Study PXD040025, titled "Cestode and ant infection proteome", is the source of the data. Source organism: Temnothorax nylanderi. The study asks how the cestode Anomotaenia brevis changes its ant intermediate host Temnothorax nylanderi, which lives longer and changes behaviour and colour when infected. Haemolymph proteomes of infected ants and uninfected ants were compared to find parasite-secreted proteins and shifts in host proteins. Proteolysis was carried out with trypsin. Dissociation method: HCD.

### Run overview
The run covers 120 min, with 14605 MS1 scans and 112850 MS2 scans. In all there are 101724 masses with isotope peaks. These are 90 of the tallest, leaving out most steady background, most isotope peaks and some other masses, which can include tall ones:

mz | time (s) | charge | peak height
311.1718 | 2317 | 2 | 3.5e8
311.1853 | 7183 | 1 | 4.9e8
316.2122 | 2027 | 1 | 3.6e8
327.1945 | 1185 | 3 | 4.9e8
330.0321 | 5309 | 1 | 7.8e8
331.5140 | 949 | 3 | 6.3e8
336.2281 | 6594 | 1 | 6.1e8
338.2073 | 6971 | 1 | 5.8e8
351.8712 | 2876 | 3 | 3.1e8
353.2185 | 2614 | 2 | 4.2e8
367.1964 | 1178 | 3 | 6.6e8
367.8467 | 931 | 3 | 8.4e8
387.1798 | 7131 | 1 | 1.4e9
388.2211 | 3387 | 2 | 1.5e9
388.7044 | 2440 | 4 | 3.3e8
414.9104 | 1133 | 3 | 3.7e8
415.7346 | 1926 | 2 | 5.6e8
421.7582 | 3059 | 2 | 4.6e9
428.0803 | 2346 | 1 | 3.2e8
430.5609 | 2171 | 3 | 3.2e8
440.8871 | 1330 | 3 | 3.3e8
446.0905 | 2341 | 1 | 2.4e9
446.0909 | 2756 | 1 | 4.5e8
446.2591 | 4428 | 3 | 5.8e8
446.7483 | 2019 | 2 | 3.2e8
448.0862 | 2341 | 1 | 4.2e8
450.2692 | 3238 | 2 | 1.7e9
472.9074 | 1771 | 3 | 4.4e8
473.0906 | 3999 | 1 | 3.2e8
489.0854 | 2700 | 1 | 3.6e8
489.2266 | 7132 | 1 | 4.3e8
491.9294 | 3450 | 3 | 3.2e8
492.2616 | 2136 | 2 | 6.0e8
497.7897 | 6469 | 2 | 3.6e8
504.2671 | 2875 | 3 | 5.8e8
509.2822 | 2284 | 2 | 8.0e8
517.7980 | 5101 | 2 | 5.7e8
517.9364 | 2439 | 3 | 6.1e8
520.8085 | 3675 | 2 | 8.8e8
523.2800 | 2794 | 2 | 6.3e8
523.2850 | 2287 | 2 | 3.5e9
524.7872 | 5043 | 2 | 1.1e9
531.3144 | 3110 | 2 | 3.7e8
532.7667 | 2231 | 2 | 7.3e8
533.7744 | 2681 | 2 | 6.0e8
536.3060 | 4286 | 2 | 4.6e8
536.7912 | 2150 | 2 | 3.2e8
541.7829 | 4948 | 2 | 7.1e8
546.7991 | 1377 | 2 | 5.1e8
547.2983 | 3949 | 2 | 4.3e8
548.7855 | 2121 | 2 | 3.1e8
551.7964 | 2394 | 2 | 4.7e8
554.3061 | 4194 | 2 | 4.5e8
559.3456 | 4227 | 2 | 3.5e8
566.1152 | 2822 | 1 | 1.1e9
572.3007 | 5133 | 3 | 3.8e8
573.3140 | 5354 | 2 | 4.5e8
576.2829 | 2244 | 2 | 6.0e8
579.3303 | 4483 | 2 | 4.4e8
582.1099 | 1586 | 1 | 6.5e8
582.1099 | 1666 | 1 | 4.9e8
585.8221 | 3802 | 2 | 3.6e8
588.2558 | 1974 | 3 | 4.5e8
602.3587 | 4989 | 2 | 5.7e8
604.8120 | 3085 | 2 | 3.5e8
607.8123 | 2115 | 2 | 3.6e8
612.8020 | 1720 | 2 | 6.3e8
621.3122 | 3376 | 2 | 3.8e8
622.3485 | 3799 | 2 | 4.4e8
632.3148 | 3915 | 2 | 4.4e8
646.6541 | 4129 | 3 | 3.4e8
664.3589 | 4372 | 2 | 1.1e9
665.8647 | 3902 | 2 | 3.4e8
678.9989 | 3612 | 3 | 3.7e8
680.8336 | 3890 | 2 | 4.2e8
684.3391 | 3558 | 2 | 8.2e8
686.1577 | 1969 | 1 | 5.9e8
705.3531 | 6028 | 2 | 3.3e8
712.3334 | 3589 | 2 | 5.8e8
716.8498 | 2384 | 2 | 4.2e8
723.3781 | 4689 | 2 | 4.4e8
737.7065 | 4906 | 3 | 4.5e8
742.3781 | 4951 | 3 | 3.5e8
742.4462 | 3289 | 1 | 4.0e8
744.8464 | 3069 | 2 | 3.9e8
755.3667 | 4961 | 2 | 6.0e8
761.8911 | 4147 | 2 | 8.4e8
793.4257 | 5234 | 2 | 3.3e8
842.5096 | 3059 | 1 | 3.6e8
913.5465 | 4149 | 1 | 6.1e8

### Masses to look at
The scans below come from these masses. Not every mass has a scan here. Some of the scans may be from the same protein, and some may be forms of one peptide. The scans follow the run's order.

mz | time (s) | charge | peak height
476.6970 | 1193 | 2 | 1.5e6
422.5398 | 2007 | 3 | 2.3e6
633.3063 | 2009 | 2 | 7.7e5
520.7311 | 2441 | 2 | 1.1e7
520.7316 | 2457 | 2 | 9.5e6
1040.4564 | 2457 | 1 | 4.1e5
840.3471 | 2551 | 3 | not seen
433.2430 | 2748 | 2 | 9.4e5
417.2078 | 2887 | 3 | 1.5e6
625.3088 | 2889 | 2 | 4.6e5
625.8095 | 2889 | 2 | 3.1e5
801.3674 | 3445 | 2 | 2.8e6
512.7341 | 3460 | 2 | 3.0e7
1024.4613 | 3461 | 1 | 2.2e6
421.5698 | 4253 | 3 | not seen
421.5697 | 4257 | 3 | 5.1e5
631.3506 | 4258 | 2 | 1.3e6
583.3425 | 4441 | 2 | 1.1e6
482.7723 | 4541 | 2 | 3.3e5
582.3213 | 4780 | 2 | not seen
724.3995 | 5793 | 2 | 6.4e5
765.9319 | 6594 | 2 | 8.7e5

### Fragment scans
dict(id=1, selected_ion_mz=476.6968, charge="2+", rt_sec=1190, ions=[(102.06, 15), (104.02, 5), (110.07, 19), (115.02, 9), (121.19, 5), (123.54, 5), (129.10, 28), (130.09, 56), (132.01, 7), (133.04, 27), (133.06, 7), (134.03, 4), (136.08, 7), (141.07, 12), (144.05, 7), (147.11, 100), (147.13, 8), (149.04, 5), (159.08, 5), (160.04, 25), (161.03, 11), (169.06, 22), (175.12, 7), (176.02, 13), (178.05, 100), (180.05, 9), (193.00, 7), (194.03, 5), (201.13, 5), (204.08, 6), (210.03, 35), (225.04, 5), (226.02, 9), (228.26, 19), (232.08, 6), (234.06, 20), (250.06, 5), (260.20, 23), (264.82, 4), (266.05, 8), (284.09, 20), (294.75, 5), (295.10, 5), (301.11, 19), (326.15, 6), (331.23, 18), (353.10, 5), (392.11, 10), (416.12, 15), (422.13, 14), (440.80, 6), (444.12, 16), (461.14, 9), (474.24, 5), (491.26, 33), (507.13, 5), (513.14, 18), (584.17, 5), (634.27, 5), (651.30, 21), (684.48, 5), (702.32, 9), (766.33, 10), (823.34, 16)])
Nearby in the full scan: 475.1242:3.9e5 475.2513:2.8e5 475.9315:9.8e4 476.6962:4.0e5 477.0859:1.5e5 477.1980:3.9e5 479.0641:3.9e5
Suggested sequence: EGDC(cam)C(cam)AIK
Certainty: 99%
Lower-ranked matches: none found
Source protein: phospholipase A1 (DBV15_02454, A0A4S2KVT0, Temnothorax longispinosus)
Peak assignments:
y1: 147.11
y2: 260.20
y3: 331.23
y4: 491.26
y5: 651.30
y5^2: 326.15
y6: 766.33
y7: 823.34
y1-18: 129.10
y1-17: 130.09
y4-17: 474.24
y5-17: 634.27
b2-18: 169.06
b3-18: 284.09
b4-18: 444.12
a1: 102.06
a2: 159.08
int(C(cam)C(cam)A): 392.11
int(DC(cam)C(cam)A): 507.13
immonium C(cam): 133.04

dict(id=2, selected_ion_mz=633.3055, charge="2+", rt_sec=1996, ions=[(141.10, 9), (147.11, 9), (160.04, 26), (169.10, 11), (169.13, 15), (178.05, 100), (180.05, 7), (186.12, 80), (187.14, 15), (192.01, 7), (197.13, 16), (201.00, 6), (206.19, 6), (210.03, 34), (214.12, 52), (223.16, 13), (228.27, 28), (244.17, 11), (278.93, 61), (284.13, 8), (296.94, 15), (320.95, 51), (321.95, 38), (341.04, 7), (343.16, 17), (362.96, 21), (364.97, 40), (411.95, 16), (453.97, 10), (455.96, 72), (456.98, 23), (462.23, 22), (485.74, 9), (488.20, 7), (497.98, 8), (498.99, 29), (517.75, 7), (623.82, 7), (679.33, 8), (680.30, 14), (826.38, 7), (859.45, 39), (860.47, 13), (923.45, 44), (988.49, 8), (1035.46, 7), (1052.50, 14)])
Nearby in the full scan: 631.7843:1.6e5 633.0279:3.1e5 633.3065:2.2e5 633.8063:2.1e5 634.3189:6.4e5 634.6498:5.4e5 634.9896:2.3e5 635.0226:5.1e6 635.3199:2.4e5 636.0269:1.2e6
Suggested sequence: NVEPFC(cam)M(ox)KPK
Certainty: 99%
Lower-ranked matches: none found
Source protein: phospholipase A1 (DBV15_02454, A0A4S2KVT0, Temnothorax longispinosus)
Peak assignments:
y1: 147.11
y2: 244.17
y5: 679.33
y7: 923.45
y7^2: 462.23
y8: 1052.50
b2: 214.12
b3: 343.16
y7-64: 859.45
y8-64: 988.49
y8-17: 1035.46
y8-18^2: 517.75
a2: 186.12

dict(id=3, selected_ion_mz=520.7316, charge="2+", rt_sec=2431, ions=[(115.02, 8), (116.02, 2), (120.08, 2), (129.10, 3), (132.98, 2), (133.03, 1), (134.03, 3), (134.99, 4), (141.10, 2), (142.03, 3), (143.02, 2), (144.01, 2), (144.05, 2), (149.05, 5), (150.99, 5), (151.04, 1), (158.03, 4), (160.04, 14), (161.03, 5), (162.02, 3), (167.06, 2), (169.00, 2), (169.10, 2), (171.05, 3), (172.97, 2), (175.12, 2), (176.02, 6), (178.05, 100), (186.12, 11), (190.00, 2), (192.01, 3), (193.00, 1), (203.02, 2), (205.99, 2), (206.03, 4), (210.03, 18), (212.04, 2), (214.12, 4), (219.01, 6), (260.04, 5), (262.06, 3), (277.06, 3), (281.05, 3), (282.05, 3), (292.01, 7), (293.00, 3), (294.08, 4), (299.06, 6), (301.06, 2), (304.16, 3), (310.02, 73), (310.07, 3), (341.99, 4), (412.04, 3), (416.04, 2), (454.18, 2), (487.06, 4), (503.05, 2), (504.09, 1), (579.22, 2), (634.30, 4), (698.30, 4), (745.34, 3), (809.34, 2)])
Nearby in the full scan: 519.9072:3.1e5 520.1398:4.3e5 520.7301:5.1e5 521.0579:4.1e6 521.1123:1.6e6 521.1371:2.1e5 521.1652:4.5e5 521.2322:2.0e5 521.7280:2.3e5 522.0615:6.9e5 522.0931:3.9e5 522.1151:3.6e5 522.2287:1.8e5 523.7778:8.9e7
Suggested sequence: none found

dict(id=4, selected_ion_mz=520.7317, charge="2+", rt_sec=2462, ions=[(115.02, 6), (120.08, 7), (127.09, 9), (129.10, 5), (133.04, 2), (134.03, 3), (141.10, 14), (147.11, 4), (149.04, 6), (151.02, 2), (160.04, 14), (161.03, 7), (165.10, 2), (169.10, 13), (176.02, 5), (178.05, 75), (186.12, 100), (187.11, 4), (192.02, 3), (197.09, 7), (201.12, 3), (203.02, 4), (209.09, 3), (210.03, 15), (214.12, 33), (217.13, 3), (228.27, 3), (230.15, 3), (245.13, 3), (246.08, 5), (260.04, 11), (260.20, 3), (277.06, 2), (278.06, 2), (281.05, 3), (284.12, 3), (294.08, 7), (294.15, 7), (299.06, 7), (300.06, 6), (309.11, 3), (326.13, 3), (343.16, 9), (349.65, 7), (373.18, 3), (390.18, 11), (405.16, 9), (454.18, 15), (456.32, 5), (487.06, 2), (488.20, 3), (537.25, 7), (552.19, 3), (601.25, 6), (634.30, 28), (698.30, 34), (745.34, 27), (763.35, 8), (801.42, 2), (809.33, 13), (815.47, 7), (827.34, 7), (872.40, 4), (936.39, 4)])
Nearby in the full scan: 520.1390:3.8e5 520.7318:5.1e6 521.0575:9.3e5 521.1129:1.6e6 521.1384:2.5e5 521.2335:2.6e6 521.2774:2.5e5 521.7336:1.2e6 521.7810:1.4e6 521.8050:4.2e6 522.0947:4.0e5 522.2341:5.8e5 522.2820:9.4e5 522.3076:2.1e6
Relative to scan 2, the neutral mass is about 225.15 Da lighter. The peaks in common include that scan's b2, b3 and y1. Shifted by that mass, divided by the ion's charge: scan 2's y5 to 454.18 (y3 here), y7 to 698.30 (y5 here), y7^2 to 349.65 (y5^2 here), y8 to 827.34 (y6 here).
Suggested sequence: NVEPFC(cam)M(ox)K
Certainty: 99%
Lower-ranked matches: none found
Source protein: phospholipase A1 (DBV15_02454, A0A4S2KVT0, Temnothorax longispinosus)
Peak assignments:
y1: 147.11
y2: 294.15
y3: 454.18
y4: 601.25
y5: 698.30
y5^2: 349.65
y6: 827.34
b2: 214.12
b3: 343.16
y1-18: 129.10
y2-64: 230.15
y3-64: 390.18
y4-64: 537.25
y5-64: 634.30
y6-64: 763.35
y6-18: 809.33
b2-17: 197.09
b3-17: 326.13
a2: 186.12
int(PFC(cam)): 405.16
int(PFC(cam)M(ox)): 552.19
immonium F: 120.08
immonium C(cam): 133.04

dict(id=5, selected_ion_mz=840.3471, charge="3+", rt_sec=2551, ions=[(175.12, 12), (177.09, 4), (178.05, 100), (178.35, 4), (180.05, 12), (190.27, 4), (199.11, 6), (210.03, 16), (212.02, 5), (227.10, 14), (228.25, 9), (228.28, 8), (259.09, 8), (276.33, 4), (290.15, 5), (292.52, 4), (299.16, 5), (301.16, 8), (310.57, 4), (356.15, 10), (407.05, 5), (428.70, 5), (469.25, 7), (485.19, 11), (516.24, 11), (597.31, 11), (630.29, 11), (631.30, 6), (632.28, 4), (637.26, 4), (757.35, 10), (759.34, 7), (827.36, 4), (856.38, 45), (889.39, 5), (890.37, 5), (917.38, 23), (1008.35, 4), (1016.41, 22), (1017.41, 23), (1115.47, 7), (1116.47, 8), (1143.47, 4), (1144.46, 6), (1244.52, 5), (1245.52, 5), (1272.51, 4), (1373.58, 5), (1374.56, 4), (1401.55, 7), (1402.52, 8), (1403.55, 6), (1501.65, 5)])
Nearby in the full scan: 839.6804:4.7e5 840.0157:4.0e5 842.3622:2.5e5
Suggested sequence: KNSPDQC(cam)C(cam)PGEEVC(cam)PENPEDR isolated at M+2
Certainty: 99%
Lower-ranked matches: none found
Source protein: phospholipase A1 (DBV15_02454, A0A4S2KVT0, Temnothorax longispinosus)
Peak assignments:
y1: 175.12
y2: 290.15
y4: 516.24
y5: 630.29
y6: 759.34
y7: 856.38
y7^2: 428.70
y8: 1016.41
y9: 1115.47
y10: 1244.52
y11: 1373.58
b10: 1144.46
b12: 1402.52
y8 iso1: 1017.41
y10 iso1: 1245.52

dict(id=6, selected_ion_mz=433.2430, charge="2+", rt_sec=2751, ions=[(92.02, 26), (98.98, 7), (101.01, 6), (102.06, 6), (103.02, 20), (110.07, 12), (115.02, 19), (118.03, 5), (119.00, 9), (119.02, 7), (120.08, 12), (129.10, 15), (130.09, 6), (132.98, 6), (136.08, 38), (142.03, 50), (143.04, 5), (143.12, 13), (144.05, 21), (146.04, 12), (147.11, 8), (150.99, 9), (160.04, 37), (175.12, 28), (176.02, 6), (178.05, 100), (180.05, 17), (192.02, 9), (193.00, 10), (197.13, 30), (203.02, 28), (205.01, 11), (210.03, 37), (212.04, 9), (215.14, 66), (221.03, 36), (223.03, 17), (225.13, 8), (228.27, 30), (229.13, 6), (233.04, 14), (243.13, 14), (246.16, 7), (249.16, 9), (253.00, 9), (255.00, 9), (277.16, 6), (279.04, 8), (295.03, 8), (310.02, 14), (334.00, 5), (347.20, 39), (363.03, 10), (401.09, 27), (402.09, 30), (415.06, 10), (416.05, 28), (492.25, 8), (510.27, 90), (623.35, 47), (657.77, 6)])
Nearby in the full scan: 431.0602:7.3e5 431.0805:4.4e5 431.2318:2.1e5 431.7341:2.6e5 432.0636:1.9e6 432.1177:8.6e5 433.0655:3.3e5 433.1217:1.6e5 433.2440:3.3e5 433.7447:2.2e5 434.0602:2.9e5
Suggested sequence: ELIYTAR
Certainty: 95%
Lower-ranked matches: none found
Source protein: N-sulfoglucosamine sulfohydrolase (DBV15_09393, A0A4S2LB45, Temnothorax longispinosus)
Peak assignments:
y1: 175.12
y2: 246.16
y3: 347.20
y4: 510.27
y5: 623.35
b2: 243.13
y2-17: 229.13
y4-18: 492.25
b2-18: 225.13
a1: 102.06
a2: 215.14
immonium Y: 136.08

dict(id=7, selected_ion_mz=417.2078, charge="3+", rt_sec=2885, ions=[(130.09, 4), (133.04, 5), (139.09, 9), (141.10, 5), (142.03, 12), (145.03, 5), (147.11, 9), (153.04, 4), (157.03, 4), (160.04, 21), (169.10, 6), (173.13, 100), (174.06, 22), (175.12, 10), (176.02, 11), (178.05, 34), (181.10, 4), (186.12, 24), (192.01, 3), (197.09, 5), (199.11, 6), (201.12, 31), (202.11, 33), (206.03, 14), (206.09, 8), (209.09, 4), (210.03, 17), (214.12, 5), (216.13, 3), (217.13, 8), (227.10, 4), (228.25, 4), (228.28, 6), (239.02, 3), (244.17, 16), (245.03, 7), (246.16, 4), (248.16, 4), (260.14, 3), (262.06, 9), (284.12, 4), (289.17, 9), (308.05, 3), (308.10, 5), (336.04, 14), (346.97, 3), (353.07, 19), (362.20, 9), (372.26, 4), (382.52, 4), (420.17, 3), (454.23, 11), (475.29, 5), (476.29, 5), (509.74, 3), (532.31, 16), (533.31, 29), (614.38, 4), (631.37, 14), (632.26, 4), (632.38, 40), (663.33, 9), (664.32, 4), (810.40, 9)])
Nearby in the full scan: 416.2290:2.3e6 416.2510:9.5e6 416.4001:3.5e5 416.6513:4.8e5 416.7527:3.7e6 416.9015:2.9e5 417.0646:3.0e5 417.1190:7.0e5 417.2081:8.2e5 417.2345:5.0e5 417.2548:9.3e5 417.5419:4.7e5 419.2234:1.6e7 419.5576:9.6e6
Relative to scan 2, the neutral mass is about 15.99 Da lighter. Shared peaks include scan 2's b2, y1 and y2. Shifted by that mass, divided by the ion's charge: that scan's y5 to 663.33, y7^2 to 454.23.
Suggested sequence: NVEPFC(cam)MKPK
Certainty: 90%
Lower-ranked matches: none found
Source protein: phospholipase A1 (DBV15_02454, A0A4S2KVT0, Temnothorax longispinosus)
Peak assignments:
y1: 147.11
y2: 244.17
y3: 372.26
y5: 663.33
y6: 810.40
y7^2: 454.23
b2: 214.12
y1-17: 130.09
y8-18^2: 509.74
b2-17: 197.09
a2: 186.12
immonium C(cam): 133.04
Probably mixed in: SLVGLGGTK (2+), giving b2 201.12, y2 248.16, y4 362.20, y5 475.29, y6 532.31, y7 631.37

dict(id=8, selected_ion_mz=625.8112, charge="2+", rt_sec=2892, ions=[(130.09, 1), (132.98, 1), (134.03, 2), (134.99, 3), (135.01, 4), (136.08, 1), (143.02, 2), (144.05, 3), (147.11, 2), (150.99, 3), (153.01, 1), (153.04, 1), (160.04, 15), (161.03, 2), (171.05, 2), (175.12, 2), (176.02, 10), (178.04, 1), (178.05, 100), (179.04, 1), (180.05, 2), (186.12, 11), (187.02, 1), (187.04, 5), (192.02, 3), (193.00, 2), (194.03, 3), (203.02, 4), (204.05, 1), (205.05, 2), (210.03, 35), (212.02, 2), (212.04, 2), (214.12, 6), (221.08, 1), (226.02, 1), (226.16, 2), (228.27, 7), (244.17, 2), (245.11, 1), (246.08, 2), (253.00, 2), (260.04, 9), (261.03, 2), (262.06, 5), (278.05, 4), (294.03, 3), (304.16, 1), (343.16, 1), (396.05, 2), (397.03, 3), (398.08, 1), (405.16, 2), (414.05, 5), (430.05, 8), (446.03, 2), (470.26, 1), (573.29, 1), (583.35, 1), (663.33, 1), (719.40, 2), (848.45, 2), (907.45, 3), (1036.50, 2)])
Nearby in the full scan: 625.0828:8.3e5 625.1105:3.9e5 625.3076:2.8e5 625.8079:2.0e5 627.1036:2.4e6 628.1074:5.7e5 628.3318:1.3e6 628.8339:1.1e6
Suggested sequence: NVEPFC(cam)MKPK isolated at M+1
Certainty: 55%
Lower-ranked matches: none found
Source protein: phospholipase A1 (DBV15_02454, A0A4S2KVT0, Temnothorax longispinosus), if the peptide is right
Peak assignments:
y1: 147.11
y2: 244.17
y5: 663.33
y7: 907.45
y8: 1036.50
b2: 214.12
b3: 343.16
y1-17: 130.09
y2-18: 226.16
a2: 186.12

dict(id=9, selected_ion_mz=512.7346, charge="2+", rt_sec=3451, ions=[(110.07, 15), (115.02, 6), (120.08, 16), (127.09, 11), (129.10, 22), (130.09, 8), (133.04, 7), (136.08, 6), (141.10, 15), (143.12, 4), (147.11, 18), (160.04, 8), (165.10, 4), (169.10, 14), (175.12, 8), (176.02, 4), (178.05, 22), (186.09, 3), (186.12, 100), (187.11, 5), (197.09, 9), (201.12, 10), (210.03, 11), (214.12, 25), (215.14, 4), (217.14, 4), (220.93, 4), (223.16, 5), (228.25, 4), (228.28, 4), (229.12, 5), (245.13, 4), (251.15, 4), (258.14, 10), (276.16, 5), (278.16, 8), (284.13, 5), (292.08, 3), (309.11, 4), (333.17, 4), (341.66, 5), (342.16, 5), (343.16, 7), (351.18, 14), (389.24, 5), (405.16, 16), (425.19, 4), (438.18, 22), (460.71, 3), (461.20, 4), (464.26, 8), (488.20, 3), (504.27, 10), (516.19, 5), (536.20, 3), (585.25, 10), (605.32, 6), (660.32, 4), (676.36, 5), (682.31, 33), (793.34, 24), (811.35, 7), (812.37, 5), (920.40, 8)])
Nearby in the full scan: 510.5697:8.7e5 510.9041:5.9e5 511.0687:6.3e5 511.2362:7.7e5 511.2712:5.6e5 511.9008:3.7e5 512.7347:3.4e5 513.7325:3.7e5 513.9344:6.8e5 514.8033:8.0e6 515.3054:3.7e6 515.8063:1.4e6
Relative to scan 4, the neutral mass is about 15.99 Da lighter. Shared peaks include that scan's b2, b3 and y1. Moved by the same mass, divided by the ion's charge: scan 4's y2 to 278.16, y3 to 438.18, y4 to 585.25, y5 to 682.31, y5^2 to 341.66.
Suggested sequence: NVEPFC(cam)MK
Certainty: 99%
Lower-ranked matches: none found
Source protein: phospholipase A1 (DBV15_02454, A0A4S2KVT0, Temnothorax longispinosus)
Peak assignments:
y1: 147.11
y2: 278.16
y3: 438.18
y4: 585.25
y5: 682.31
y5^2: 341.66
y6: 811.35
b2: 214.12
b3: 343.16
y1-18: 129.10
y1-17: 130.09
y6-18: 793.34
b2-17: 197.09
a2: 186.12
int(VE-28): 201.12
int(PF-28): 217.14
int(VE): 229.12
int(PF): 245.13
int(C(cam)M): 292.08
int(PFC(cam)): 405.16
immonium F: 120.08
immonium C(cam): 133.04

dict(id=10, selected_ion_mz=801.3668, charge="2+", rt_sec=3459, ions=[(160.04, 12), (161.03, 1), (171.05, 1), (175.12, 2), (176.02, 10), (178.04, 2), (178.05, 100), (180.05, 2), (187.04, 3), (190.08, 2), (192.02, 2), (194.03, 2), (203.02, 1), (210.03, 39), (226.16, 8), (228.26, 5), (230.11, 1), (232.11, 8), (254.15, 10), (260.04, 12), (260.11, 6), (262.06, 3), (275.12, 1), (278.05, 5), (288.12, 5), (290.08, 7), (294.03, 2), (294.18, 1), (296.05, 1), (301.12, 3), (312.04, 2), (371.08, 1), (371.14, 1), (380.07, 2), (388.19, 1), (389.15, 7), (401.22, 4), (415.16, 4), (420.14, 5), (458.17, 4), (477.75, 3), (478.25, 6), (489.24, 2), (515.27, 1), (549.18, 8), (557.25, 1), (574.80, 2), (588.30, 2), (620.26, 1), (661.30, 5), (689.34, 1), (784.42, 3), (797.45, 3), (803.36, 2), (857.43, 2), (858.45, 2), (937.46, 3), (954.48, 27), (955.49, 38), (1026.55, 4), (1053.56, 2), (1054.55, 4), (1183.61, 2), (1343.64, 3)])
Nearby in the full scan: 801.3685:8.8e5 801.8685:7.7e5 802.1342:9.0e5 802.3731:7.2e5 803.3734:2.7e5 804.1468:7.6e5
Suggested sequence: C(cam)VC(cam)EVPPVPTC(cam)QR
Certainty: 99%
Lower-ranked matches: none found
Source protein: phospholipase A1 (DBV15_02454, A0A4S2KVT0, Temnothorax longispinosus)
Peak assignments:
y1: 175.12
y5: 661.30
y7: 857.43
y8: 954.48
y8^2: 477.75
y9: 1053.56
b2: 260.11
b3: 420.14
b4: 549.18
y8-17: 937.46
a2: 232.11

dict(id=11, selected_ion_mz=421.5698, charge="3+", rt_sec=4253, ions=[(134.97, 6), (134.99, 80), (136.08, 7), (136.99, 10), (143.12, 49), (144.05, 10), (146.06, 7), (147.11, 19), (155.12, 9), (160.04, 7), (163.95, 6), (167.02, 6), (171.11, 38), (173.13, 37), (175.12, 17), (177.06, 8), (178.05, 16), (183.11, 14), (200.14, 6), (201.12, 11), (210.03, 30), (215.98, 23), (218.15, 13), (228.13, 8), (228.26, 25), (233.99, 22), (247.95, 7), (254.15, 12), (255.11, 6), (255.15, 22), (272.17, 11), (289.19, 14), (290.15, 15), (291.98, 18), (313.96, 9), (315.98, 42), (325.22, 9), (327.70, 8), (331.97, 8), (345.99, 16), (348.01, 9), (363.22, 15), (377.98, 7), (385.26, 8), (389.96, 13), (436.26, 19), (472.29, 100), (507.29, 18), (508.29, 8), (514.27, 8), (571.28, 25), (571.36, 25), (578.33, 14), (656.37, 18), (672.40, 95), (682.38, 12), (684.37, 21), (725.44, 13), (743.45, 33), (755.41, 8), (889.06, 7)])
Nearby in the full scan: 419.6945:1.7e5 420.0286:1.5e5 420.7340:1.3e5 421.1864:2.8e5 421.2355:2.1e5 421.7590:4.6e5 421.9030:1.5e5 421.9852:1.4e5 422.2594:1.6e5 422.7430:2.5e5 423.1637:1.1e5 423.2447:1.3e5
Suggested sequence: DRIEGLAAFAAK isolated at M+1
Certainty: 99%
Lower-ranked matches: none found
Source protein: N-sulfoglucosamine sulfohydrolase (DBV15_09393, A0A4S2LB45, Temnothorax longispinosus)
Peak assignments:
y1: 147.11
y2: 218.15
y3: 289.19
y4: 436.26
y5: 507.29
y5^2: 254.15
y6: 578.33
b4: 514.27
b5: 571.28
b6: 684.37
b7: 755.41
y2-17: 201.12
b2-17: 255.11
a6: 656.37

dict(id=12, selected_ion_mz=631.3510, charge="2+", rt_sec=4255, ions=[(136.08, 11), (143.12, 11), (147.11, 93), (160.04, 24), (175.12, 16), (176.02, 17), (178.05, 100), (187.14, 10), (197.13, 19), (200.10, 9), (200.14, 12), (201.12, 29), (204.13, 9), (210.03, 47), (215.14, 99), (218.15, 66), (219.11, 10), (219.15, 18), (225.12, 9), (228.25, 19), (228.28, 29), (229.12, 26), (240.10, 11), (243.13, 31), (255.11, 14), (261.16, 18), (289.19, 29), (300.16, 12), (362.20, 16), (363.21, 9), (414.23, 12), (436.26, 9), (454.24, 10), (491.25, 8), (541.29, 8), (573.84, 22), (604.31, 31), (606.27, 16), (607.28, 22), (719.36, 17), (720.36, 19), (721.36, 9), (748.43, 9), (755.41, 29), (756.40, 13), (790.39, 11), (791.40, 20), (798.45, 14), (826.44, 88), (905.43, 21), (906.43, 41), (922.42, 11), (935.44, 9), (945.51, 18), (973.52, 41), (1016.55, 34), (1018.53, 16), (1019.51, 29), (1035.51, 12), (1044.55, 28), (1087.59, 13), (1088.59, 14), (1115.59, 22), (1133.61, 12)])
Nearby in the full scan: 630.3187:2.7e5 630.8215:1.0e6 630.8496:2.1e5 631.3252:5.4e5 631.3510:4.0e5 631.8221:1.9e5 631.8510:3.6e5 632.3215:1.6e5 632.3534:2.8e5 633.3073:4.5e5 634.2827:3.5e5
Suggested sequence: DRIEGLAAFAAK
Certainty: 95%
Lower-ranked matches: none found
Source protein: N-sulfoglucosamine sulfohydrolase (DBV15_09393, A0A4S2LB45, Temnothorax longispinosus)
Peak assignments:
y1: 147.11
y2: 218.15
y3: 289.19
y4: 436.26
y8: 748.43
y11^2: 573.84
b7: 755.41
b8: 826.44
b9: 973.52
b10: 1044.55
b11: 1115.59
y2-18: 200.14
y2-17: 201.12
b2-17: 255.11
a8: 798.45
a9: 945.51
a10: 1016.55
a11: 1087.59
int(IEG): 300.16
y2 iso1: 219.15
a11 iso1: 1088.59

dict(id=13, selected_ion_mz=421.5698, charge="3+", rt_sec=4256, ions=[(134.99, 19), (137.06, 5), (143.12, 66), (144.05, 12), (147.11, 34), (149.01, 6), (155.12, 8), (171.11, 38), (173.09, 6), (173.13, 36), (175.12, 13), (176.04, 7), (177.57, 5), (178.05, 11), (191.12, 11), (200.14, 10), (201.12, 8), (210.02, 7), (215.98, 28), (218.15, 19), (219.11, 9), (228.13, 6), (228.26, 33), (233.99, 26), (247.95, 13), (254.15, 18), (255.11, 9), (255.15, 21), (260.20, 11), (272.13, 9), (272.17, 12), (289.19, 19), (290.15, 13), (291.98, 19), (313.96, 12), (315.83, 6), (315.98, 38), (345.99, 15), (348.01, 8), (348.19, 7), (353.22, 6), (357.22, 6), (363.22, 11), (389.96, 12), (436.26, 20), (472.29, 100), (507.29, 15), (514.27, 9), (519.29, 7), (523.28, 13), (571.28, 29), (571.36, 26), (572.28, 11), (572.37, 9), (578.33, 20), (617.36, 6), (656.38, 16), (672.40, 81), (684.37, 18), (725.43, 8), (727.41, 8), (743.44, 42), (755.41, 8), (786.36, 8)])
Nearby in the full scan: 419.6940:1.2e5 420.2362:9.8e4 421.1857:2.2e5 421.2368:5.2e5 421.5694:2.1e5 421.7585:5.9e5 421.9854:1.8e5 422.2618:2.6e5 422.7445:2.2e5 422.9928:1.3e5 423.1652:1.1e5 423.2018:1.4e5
Suggested sequence: DRIEGLAAFAAK isolated at M+1
Certainty: 99%
Lower-ranked matches: none found
Source protein: N-sulfoglucosamine sulfohydrolase (DBV15_09393, A0A4S2LB45, Temnothorax longispinosus)
Peak assignments:
y1: 147.11
y2: 218.15
y3: 289.19
y4: 436.26
y5: 507.29
y5^2: 254.15
y6: 578.33
b2: 272.13
b4: 514.27
b5: 571.28
b6: 684.37
b7: 755.41
y2-18: 200.14
y2-17: 201.12
b2-17: 255.11
a6: 656.38
int(AAF): 290.15

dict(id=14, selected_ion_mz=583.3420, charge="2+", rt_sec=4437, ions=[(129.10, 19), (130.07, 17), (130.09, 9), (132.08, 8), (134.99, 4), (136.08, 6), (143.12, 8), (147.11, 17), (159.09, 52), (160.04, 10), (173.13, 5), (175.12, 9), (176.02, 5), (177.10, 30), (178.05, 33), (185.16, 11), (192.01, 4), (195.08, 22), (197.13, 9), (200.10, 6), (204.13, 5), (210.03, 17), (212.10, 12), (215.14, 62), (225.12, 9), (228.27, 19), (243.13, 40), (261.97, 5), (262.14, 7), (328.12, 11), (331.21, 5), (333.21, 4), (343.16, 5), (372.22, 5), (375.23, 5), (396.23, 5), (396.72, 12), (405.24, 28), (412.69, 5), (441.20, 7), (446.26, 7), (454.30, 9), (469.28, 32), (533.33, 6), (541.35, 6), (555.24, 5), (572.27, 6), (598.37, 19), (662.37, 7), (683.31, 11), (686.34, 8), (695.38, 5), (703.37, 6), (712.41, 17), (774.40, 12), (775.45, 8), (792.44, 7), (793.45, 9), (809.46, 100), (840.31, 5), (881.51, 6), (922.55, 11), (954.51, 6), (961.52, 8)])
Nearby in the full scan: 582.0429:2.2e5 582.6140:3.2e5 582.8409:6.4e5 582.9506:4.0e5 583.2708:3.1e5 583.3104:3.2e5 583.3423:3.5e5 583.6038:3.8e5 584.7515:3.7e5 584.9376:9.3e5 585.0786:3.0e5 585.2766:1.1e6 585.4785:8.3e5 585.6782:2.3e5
Suggested sequence: EILPNGPIGVR isolated at M+1
Certainty: 99%
Lower-ranked matches: none found
Source protein: N-sulfoglucosamine sulfohydrolase (DBV15_09393, A0A4S2LB45, Temnothorax longispinosus)
Peak assignments:
y1: 175.12
y3: 331.21
y5: 541.35
y6: 598.37
y7: 712.41
y8: 809.46
y8^2: 405.24
y9: 922.55
b2: 243.13
y7-17: 695.38
y8-17: 792.44
y8-17^2: 396.72
b2-18: 225.12
a2: 215.14
y8-17 iso1: 793.45

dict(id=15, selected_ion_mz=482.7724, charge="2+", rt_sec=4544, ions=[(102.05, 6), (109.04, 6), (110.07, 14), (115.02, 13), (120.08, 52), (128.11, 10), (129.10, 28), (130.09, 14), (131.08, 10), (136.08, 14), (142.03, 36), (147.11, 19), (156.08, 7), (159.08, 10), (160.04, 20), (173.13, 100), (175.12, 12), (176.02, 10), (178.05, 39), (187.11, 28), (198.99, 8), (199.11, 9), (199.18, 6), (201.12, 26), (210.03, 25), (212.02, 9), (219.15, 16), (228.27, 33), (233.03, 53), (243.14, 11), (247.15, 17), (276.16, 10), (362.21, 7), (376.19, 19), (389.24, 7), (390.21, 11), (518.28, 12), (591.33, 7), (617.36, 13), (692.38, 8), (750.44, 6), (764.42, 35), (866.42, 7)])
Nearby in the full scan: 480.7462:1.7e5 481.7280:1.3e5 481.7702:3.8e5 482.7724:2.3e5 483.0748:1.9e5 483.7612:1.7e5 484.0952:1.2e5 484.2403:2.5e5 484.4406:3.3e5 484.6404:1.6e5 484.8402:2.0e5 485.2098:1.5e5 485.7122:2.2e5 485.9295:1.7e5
Suggested sequence: SIFVELEK
Certainty: 99%
Lower-ranked matches: none found
Source protein: N-sulfoglucosamine sulfohydrolase (DBV15_09393, A0A4S2LB45, Temnothorax longispinosus)
Peak assignments:
y1: 147.11
y2: 276.16
y3: 389.24
y4: 518.28
y5: 617.36
y6: 764.42
b2: 201.12
y1-18: 129.10
y1-17: 130.09
a2: 173.13
int(FVE): 376.19
immonium E: 102.05
immonium F: 120.08

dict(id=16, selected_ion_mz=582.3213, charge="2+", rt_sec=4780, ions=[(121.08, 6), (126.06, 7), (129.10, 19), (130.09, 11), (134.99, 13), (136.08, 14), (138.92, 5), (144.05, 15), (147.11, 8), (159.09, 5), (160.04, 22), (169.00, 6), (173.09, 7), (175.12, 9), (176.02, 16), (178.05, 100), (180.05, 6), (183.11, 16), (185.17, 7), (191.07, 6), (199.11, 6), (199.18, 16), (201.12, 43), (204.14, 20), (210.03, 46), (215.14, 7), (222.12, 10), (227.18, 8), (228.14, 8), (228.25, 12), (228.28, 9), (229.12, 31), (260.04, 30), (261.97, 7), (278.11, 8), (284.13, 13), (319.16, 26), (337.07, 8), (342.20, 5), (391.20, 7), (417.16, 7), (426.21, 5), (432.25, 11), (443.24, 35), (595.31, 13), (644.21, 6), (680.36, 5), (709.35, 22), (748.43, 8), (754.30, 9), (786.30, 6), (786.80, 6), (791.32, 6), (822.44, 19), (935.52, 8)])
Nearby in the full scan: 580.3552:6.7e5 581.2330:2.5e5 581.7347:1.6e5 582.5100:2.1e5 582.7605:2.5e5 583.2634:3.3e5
Suggested sequence: EVIINYLDGK
Certainty: 99%
Lower-ranked matches: none found
Source protein: N-sulfoglucosamine sulfohydrolase (DBV15_09393, A0A4S2LB45, Temnothorax longispinosus)
Peak assignments:
y1: 147.11
y2: 204.14
y3: 319.16
y4: 432.25
y5: 595.31
y6: 709.35
y7: 822.44
y8: 935.52
b2: 229.12
b3: 342.20
y1-18: 129.10
y1-17: 130.09
a2: 201.12
int(INY): 391.20
immonium Y: 136.08

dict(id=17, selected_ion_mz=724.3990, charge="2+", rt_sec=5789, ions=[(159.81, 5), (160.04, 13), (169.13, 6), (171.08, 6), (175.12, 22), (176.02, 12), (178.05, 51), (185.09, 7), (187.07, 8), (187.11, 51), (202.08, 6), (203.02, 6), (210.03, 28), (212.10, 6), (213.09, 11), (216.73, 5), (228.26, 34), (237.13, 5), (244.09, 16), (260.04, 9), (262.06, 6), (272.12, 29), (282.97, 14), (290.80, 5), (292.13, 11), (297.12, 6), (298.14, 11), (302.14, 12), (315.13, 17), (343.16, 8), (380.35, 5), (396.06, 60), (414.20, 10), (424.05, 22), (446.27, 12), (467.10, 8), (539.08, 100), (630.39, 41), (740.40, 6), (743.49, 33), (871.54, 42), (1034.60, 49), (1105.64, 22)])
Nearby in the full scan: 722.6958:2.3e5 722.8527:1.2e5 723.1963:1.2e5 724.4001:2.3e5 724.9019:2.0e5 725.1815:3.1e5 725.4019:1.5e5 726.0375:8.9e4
Suggested sequence: VGDAAYQIALSIAR
Certainty: 99%
Lower-ranked matches: none found
Source protein: N-sulfoglucosamine sulfohydrolase (DBV15_09393, A0A4S2LB45, Temnothorax longispinosus)
Peak assignments:
y1: 175.12
y4: 446.27
y6: 630.39
y7: 743.49
y8: 871.54
y9: 1034.60
y10: 1105.64
b3: 272.12
b4: 343.16
b5: 414.20
int(GDA): 244.09
int(GDAA): 315.13

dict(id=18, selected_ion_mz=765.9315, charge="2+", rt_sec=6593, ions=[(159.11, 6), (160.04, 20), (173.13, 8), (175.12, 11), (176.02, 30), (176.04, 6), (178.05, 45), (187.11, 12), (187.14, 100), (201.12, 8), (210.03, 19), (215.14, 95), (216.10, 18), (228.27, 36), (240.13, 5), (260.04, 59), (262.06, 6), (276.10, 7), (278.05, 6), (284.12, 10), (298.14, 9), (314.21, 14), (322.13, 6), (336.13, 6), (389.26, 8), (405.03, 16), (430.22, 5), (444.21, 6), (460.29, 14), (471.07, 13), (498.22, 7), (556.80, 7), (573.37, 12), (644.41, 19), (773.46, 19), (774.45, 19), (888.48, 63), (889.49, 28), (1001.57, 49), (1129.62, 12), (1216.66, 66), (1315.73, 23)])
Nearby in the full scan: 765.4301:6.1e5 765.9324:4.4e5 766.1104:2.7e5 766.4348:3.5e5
Suggested sequence: TLVSQLDEALATIR isolated at M+1
Certainty: 99%
Lower-ranked matches: none found
Source protein: N-sulfoglucosamine sulfohydrolase (DBV15_09393, A0A4S2LB45, Temnothorax longispinosus)
Peak assignments:
y1: 175.12
y3: 389.26
y4: 460.29
y5: 573.37
y6: 644.41
y7: 773.46
y8: 888.48
y9: 1001.57
y10: 1129.62
y11: 1216.66
y12: 1315.73
b2: 215.14
b3: 314.21
y10-17^2: 556.80
a2: 187.14
int(VS-28): 159.11
int(VS): 187.11
int(SQ): 216.10
int(SQLD): 444.21

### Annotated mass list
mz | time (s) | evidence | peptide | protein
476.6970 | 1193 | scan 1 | EGDC(cam)C(cam)AIK | phospholipase A1 (A0A4S2KVT0)
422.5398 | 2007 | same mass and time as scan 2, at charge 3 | NVEPFC(cam)M(ox)KPK | phospholipase A1 (A0A4S2KVT0)
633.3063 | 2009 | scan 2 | NVEPFC(cam)M(ox)KPK | phospholipase A1 (A0A4S2KVT0)
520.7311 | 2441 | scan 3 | unknown | -
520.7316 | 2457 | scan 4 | NVEPFC(cam)M(ox)K | phospholipase A1 (A0A4S2KVT0)
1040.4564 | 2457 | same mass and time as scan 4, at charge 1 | NVEPFC(cam)M(ox)K | phospholipase A1 (A0A4S2KVT0)
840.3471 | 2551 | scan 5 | KNSPDQC(cam)C(cam)PGEEVC(cam)PENPEDR isolated at M+2 | phospholipase A1 (A0A4S2KVT0)
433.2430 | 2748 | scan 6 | ELIYTAR | N-sulfoglucosamine sulfohydrolase (A0A4S2LB45)
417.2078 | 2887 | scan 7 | NVEPFC(cam)MKPK | phospholipase A1 (A0A4S2KVT0)
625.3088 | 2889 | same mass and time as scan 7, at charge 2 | NVEPFC(cam)MKPK | phospholipase A1 (A0A4S2KVT0)
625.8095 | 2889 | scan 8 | NVEPFC(cam)MKPK isolated at M+1 (uncertain) | phospholipase A1 (A0A4S2KVT0), if the peptide is right
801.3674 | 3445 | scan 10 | C(cam)VC(cam)EVPPVPTC(cam)QR | phospholipase A1 (A0A4S2KVT0)
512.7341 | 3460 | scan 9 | NVEPFC(cam)MK | phospholipase A1 (A0A4S2KVT0)
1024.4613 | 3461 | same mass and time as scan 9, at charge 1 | NVEPFC(cam)MK | phospholipase A1 (A0A4S2KVT0)
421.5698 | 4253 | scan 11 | DRIEGLAAFAAK isolated at M+1 | N-sulfoglucosamine sulfohydrolase (A0A4S2LB45)
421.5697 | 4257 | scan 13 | DRIEGLAAFAAK isolated at M+1 | N-sulfoglucosamine sulfohydrolase (A0A4S2LB45)
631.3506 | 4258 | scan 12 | DRIEGLAAFAAK | N-sulfoglucosamine sulfohydrolase (A0A4S2LB45)
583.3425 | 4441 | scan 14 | EILPNGPIGVR isolated at M+1 | N-sulfoglucosamine sulfohydrolase (A0A4S2LB45)
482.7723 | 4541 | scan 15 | SIFVELEK | N-sulfoglucosamine sulfohydrolase (A0A4S2LB45)
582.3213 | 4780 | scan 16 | EVIINYLDGK | N-sulfoglucosamine sulfohydrolase (A0A4S2LB45)
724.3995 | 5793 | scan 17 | VGDAAYQIALSIAR | N-sulfoglucosamine sulfohydrolase (A0A4S2LB45)
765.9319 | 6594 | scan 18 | TLVSQLDEALATIR isolated at M+1 | N-sulfoglucosamine sulfohydrolase (A0A4S2LB45)

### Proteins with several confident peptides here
- Scans 1, 2, 4, 5, 7, 9 and 10: 5 peptides of phospholipase A1 (DBV15_02454, A0A4S2KVT0, Temnothorax longispinosus). These scans cover residues 147-167, 203-212, 300-312 and 1034-1041 of its 1138 residues. Scan 8 may belong here too.
- Scans 6, 11, 12, 13, 14, 15, 16, 17 and 18: 7 peptides of N-sulfoglucosamine sulfohydrolase (DBV15_09393, A0A4S2LB45, Temnothorax longispinosus). These scans cover residues 471-480, 501-514, 630-636, 658-682, 715-726 and 1199-1206 of its 1302 residues.